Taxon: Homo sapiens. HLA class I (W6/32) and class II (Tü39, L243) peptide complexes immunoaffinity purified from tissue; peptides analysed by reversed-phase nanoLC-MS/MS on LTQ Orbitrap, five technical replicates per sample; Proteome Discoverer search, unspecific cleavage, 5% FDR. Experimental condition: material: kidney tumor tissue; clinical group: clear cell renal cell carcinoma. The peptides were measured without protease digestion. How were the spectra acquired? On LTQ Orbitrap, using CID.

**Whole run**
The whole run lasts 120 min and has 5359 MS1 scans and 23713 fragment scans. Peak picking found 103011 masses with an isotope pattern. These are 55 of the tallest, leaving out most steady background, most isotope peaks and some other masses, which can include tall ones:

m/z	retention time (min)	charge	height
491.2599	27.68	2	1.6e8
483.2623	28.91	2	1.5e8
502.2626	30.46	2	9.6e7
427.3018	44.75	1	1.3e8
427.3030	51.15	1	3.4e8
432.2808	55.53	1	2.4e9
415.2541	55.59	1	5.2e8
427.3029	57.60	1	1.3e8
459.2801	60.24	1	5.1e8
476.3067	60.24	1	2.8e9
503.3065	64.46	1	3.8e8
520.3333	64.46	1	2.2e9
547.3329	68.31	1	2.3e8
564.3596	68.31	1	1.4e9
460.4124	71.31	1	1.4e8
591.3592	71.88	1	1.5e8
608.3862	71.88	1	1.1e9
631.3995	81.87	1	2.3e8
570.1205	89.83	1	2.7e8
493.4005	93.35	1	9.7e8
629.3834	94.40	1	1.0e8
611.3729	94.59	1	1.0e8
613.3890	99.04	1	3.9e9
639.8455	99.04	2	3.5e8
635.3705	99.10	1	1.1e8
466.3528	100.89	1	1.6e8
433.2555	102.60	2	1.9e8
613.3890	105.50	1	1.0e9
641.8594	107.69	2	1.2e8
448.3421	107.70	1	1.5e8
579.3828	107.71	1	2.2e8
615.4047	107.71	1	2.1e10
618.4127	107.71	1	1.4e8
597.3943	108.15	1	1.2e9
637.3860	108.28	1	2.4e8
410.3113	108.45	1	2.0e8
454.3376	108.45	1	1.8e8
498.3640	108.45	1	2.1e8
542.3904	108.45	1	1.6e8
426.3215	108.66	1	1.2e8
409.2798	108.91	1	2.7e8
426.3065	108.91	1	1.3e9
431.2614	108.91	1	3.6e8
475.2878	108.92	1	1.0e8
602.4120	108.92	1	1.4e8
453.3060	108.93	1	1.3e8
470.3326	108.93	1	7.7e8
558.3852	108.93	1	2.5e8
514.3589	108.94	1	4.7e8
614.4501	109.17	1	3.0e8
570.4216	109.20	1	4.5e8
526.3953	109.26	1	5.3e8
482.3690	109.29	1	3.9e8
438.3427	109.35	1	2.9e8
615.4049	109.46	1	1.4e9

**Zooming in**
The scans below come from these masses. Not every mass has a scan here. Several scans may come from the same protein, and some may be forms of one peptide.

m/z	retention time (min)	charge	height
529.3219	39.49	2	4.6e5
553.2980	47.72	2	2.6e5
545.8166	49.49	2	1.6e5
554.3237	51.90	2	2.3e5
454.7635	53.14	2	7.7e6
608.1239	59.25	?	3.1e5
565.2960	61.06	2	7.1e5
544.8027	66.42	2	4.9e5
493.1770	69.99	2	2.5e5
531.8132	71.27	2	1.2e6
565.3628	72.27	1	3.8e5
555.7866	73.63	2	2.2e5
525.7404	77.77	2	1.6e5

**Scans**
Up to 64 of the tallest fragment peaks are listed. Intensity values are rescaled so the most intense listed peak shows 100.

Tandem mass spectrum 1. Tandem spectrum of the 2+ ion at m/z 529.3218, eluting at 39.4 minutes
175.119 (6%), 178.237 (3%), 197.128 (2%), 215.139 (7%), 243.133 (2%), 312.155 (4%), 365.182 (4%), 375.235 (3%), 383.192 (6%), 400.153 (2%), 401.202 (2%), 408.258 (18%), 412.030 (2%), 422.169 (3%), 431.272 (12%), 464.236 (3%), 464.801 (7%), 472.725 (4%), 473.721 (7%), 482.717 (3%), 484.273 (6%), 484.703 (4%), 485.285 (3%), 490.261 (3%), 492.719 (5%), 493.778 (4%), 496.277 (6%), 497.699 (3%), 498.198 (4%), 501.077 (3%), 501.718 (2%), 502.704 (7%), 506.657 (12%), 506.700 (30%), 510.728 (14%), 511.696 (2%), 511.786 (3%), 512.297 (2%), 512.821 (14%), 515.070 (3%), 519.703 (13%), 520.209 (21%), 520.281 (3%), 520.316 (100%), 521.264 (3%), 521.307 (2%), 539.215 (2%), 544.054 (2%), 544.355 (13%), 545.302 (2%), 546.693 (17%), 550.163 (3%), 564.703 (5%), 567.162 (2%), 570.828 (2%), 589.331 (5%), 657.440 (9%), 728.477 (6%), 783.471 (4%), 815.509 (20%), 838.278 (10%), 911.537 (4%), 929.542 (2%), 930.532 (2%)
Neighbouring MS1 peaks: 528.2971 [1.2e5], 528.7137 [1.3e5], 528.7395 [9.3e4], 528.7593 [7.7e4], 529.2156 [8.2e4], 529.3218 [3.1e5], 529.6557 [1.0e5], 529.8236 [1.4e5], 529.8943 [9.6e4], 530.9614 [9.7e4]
Peak labels: y3 at 431.27, y4 at 544.36, y5 at 657.44, y6 at 728.48, y7 at 815.51, y7^2 at 408.26, y8^2 at 464.80, b2 at 243.13, b4 at 401.20, b7 at 783.47, b8 at 911.54, b3-H2O at 312.16, b4-H2O at 383.19, b5-H2O at 496.28, a2 at 215.14, prec-H2O^2 at 520.32
What it could be:
1. EISALIRQK (99%)

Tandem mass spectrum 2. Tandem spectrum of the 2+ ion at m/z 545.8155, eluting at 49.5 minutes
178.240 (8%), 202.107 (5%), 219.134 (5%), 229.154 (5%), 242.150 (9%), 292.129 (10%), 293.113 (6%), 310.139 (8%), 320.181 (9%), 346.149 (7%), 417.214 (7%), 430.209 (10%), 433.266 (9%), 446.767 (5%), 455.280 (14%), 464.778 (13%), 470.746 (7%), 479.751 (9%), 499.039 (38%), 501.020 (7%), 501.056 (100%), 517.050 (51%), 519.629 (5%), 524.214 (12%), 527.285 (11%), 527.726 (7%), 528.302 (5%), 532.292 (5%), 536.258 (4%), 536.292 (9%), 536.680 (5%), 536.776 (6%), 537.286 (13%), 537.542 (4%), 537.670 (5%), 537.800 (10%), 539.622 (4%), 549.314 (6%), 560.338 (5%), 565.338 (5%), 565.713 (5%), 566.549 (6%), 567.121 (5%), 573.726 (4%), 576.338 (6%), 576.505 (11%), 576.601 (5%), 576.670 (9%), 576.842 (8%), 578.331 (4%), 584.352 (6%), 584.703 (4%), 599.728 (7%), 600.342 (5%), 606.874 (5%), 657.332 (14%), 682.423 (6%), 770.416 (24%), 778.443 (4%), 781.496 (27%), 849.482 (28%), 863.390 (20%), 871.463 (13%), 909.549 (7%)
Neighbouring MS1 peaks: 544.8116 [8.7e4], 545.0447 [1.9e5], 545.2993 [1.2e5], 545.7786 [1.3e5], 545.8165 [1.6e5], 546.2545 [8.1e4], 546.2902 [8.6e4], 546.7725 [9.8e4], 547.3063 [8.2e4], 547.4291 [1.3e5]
Peak labels: y2 at 310.14, y6 at 778.44, y7 at 849.48, b2 at 242.15, b6 at 682.42, b7 at 781.50, b8 at 909.55, b8^2 at 455.28, y2-H2O at 292.13, y2-NH3 at 293.11, b8-NH3^2 at 446.77
What it could be:
1. LQAQKLVQY (99%)

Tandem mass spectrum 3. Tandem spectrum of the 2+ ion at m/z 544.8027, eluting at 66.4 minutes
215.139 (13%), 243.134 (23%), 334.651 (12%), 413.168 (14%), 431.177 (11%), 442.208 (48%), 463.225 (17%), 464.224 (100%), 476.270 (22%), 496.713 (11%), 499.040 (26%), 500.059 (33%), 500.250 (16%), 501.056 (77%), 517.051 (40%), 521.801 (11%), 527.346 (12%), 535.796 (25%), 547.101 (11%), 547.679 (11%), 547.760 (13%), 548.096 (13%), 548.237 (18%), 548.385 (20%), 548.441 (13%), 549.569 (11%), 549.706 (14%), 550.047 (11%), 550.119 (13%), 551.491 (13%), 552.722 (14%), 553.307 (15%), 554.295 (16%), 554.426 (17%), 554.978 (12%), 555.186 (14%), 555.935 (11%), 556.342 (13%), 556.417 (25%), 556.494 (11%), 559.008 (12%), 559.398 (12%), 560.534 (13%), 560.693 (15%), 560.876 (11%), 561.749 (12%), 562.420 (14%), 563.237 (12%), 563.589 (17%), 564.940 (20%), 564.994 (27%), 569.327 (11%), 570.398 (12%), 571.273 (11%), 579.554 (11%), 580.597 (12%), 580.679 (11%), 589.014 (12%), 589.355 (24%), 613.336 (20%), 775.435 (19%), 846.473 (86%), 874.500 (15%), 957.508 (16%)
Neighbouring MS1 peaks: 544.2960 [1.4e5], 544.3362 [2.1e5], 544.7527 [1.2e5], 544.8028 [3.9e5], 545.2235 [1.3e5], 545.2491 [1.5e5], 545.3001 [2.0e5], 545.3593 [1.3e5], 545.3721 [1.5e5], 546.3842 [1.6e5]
Peak labels: y4 at 476.27, y5 at 589.36, y6 at 775.44, y7 at 846.47, b2 at 243.13, b4 at 500.25, b5 at 613.34, b8 at 957.51, a2 at 215.14, prec-H2O^2 at 535.80
What it could be:
1. IEAWISEKL (99%)

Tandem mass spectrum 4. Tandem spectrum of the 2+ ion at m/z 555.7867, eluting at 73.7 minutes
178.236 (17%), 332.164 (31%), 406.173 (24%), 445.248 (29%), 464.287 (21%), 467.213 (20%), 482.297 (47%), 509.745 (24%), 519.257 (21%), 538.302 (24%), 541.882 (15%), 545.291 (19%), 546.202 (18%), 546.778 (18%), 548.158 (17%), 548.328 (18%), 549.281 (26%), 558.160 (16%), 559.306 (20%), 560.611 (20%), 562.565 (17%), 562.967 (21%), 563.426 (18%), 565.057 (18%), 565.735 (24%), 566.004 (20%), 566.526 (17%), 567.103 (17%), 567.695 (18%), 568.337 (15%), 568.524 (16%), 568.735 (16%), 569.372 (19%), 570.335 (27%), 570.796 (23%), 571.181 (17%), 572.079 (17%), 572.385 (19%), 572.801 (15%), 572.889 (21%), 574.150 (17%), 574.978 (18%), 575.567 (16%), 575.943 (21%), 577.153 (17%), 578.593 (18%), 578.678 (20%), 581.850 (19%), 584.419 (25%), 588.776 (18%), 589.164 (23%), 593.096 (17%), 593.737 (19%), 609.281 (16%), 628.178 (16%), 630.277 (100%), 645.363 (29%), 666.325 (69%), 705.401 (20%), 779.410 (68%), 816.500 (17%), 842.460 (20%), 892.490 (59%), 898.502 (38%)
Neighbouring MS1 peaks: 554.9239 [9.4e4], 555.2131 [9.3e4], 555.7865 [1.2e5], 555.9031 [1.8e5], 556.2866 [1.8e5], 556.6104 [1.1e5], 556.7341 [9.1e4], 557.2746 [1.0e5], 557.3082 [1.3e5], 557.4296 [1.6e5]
Peak labels: y3 at 406.17, y4 at 519.26, y5 at 666.33, y6 at 779.41, y7 at 892.49, b3 at 332.16, b4 at 445.25, b6 at 705.40, b7 at 842.46, prec-H2O^2 at 546.78
What it could be:
1. SMIIFIHSY (99%)

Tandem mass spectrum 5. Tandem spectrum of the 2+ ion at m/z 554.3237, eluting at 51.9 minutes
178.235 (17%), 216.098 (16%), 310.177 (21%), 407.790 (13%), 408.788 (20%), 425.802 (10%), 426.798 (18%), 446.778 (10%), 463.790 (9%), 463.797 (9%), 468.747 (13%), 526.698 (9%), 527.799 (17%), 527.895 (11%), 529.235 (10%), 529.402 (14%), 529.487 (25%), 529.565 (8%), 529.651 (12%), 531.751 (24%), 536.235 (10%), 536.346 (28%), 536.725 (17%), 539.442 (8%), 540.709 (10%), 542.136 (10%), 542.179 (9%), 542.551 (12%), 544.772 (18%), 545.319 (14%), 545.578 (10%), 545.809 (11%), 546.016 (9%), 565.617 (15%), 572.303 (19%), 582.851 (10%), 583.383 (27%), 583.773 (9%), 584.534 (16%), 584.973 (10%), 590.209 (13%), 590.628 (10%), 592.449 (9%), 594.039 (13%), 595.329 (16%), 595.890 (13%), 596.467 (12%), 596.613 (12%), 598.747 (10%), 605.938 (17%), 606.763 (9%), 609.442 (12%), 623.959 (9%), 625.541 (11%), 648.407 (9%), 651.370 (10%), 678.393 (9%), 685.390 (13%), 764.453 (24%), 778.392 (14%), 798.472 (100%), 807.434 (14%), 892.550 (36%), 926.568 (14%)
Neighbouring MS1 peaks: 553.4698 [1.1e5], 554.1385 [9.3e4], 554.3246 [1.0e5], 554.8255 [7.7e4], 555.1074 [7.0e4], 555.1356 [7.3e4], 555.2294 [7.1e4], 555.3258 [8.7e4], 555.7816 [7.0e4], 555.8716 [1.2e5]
Peak labels: y2 at 310.18, y4 at 536.35, y5 at 651.37, y6 at 764.45, y7 at 892.55, y7^2 at 446.78, b2 at 216.10, b5 at 572.30, b6 at 685.39, b7 at 798.47, b8 at 926.57, b8^2 at 463.79, prec-H2O^2 at 545.32, prec-NH3^2 at 545.81
What it could be:
1. SQKLDLLKY (99%)

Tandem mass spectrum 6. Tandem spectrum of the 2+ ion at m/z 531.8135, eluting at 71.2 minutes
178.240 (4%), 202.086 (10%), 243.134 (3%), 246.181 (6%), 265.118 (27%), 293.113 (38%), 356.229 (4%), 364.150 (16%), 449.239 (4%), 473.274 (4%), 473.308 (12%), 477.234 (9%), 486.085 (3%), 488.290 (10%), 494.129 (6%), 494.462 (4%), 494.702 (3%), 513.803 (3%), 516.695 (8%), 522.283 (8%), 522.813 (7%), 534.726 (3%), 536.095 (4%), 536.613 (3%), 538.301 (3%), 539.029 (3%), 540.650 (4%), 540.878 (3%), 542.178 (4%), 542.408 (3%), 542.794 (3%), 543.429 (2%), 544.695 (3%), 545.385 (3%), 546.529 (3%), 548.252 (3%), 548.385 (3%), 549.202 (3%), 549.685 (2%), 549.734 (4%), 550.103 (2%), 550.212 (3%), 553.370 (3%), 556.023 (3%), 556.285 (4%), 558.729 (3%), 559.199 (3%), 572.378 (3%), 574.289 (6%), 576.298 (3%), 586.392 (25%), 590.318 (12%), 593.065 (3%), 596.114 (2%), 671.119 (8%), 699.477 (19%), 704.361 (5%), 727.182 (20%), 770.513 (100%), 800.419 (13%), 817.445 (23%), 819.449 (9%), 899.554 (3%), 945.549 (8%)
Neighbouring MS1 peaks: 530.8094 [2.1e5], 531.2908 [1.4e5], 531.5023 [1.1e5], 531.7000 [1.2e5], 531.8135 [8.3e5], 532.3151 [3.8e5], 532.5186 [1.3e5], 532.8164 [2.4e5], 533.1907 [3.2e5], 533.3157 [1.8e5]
Peak labels: y2 at 246.18, y4 at 473.31, y5 at 586.39, y6 at 699.48, y7 at 770.51, y8 at 899.55, b2 at 293.11, b3 at 364.15, b4 at 477.23, b5 at 590.32, b6 at 704.36, b7 at 817.45, b8 at 945.55, b8^2 at 473.27, b7-NH3 at 800.42, a2 at 265.12, a4 at 449.24, prec-H2O^2 at 522.81, internal NIK at 356.23
What it could be:
1. YEALLNIKV (99%)

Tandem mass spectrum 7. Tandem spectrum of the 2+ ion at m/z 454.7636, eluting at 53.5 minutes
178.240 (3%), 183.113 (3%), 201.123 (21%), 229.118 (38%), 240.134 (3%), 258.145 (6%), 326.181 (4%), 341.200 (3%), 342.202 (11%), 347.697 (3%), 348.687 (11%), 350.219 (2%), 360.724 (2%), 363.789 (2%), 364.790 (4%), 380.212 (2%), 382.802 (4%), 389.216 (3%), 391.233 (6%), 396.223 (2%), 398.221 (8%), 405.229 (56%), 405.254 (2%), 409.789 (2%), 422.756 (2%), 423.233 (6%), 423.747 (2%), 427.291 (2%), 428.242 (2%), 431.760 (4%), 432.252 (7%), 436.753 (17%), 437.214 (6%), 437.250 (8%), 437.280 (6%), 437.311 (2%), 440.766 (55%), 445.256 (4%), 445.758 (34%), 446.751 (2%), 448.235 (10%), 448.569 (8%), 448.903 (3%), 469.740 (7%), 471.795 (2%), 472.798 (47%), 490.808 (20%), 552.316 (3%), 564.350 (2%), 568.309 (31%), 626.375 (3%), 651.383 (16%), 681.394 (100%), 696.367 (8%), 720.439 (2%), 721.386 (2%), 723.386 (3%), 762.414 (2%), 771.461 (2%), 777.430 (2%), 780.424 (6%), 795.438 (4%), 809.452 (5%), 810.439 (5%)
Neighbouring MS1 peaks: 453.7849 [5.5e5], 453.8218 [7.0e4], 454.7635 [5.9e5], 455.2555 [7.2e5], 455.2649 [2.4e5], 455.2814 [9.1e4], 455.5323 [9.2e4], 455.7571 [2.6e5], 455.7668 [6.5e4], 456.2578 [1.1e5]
Peak labels: y5 at 552.32, y6 at 651.38, y7 at 780.42, b2 at 258.15, b5 at 568.31, b7 at 762.41, b2-H2O at 240.13, prec-H2O^2 at 445.76
What it could be:
1. KEVNPPPK (65%)

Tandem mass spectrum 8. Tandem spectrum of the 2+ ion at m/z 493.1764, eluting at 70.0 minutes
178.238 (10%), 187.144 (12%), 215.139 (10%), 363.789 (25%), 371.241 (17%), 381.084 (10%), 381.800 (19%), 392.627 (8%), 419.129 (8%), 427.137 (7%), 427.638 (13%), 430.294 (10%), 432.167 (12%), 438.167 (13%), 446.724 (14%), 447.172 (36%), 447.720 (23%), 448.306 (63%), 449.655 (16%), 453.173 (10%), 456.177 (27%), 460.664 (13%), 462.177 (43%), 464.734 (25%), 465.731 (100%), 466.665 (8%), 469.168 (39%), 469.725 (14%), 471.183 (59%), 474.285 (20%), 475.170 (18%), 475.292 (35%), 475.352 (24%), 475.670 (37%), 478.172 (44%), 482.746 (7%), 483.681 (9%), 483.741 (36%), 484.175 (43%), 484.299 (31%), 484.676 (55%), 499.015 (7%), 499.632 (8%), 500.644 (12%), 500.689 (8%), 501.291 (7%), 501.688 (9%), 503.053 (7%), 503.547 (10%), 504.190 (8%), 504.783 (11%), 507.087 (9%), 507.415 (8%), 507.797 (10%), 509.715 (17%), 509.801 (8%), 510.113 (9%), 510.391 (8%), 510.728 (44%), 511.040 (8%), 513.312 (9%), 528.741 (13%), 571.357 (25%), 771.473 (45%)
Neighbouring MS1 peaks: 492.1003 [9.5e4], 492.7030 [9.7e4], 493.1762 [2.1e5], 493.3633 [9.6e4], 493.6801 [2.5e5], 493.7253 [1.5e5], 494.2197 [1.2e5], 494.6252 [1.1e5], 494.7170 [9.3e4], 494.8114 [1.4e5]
Peak labels: nothing assigned
What it could be: no reliable match

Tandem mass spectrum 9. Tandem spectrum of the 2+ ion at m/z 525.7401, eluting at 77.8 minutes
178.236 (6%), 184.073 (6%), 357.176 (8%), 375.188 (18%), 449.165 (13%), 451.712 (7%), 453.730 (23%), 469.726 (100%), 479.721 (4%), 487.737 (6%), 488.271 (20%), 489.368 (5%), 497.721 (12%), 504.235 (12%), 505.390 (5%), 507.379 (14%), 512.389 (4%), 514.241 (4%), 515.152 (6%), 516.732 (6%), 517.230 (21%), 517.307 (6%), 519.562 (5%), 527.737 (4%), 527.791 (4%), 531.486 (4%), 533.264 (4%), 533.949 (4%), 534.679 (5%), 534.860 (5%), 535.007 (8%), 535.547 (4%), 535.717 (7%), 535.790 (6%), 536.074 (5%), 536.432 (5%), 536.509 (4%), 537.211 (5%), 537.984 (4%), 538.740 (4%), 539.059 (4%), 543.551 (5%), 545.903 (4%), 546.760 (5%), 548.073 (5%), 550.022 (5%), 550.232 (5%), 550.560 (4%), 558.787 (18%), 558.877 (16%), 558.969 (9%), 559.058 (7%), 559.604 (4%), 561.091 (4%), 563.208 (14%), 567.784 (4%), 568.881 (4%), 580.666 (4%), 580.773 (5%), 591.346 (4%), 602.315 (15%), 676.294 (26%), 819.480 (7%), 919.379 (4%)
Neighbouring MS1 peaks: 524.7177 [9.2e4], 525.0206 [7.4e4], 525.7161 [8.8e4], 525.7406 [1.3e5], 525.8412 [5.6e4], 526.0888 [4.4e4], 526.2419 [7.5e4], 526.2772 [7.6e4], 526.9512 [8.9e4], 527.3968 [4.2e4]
Peak labels: y4 at 375.19, y5 at 488.27, y6 at 602.32, b4 at 449.17, b5 at 563.21, b6 at 676.29, b9 at 919.38, y4-H2O at 357.18, prec-H2O^2 at 516.73, prec-NH3^2 at 517.23
What it could be:
1. GEDFNLGDAL (90%)

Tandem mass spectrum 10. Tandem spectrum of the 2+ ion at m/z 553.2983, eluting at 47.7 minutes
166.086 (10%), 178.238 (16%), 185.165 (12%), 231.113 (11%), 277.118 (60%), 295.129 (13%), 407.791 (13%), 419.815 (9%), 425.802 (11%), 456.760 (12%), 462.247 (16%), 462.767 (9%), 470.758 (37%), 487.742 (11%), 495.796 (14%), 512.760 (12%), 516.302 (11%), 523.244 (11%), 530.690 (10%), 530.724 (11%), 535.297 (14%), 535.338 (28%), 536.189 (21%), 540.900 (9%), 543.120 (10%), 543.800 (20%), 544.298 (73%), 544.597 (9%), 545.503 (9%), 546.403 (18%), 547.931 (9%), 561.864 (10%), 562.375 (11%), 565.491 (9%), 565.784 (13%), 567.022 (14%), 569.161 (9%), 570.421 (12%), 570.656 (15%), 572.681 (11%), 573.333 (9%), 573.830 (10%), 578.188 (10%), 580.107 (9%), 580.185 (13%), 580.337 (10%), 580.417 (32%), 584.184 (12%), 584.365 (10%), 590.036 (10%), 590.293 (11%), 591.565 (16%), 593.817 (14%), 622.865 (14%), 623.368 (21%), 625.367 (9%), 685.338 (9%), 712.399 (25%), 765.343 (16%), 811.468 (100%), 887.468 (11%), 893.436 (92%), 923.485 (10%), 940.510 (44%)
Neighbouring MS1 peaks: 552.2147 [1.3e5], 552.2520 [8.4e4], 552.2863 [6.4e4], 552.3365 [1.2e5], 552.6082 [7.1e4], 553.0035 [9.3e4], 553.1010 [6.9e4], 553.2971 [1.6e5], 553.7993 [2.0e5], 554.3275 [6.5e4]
Peak labels: y1 at 166.09, y2 at 295.13, y4 at 523.24, y6 at 765.34, y7 at 893.44, b6 at 712.40, b7 at 811.47, b8 at 940.51, b8^2 at 470.76, y2-H2O at 277.12, b8-NH3 at 923.49, b8-NH3^2 at 462.25, a2 at 185.17, prec-H2O^2 at 544.30
What it could be:
1. VLKNQEVEF (99%)

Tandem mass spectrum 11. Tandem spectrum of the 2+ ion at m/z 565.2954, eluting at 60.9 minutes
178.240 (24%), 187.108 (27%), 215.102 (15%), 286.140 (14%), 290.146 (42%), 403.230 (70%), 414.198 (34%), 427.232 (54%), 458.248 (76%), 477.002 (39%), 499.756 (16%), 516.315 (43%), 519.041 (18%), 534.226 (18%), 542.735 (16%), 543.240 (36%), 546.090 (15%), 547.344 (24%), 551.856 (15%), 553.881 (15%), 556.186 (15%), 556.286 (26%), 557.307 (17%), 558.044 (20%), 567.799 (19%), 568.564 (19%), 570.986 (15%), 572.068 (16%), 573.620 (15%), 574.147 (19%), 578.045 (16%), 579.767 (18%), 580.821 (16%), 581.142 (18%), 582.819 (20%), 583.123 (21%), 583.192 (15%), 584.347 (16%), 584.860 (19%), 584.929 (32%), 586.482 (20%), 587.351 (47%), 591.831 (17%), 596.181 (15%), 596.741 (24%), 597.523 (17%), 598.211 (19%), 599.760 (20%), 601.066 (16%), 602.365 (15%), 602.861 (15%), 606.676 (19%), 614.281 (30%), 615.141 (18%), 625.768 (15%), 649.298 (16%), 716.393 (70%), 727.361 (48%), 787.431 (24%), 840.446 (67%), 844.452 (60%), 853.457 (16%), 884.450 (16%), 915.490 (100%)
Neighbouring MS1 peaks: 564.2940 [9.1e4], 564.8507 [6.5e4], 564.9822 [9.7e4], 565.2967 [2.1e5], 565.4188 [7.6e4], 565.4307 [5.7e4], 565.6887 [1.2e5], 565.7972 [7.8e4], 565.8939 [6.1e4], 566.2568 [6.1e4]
Peak labels: y2 at 290.15, y3 at 403.23, y4 at 516.32, y5 at 587.35, y6 at 716.39, y7 at 787.43, y8 at 844.45, y9 at 915.49, y9^2 at 458.25, b2 at 215.10, b3 at 286.14, b5 at 414.20, b6 at 543.24, b7 at 614.28, b8 at 727.36, b9 at 840.45, a2 at 187.11, prec-H2O^2 at 556.29
What it could be:
1. DVAGAEALLDR (99%)

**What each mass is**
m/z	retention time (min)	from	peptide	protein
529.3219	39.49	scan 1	EISALIRQK	SCAF11
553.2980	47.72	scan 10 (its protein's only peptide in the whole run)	VLKNQEVEF	IREB2 (rests on one peptide)
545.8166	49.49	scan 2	LQAQKLVQY	SPTAN1
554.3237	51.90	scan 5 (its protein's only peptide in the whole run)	SQKLDLLKY	PKN2 (rests on one peptide)
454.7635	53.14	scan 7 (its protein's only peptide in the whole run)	KEVNPPPK (uncertain)	Putative uncharacterized protein FLJ43944 (Q6ZRG5), if the peptide is right (rests on one peptide)
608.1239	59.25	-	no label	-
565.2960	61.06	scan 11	DVAGAEALLDR	SPTAN1
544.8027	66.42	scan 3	IEAWISEKL	SPTAN1
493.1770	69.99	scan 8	no label	-
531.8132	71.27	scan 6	YEALLNIKV	KRT18 (or a close relative)
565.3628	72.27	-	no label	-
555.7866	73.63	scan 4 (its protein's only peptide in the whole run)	SMIIFIHSY	RNF145 (rests on one peptide)
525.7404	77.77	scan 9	GEDFNLGDAL	KRT18 (or a close relative)

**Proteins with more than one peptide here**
- Scans 2, 3 and 11: 3 peptides of Spectrin alpha chain, non-erythrocytic 1 (SPTAN1, Q13813). These scans cover residues 146-154, 392-402 and 1563-1571 of its 2472 residues.
- Scans 6 and 9: 2 peptides of Keratin, type I cytoskeletal 18 (KRT18, P05783). These scans cover residues 363-371 and 387-396 of its 430 residues.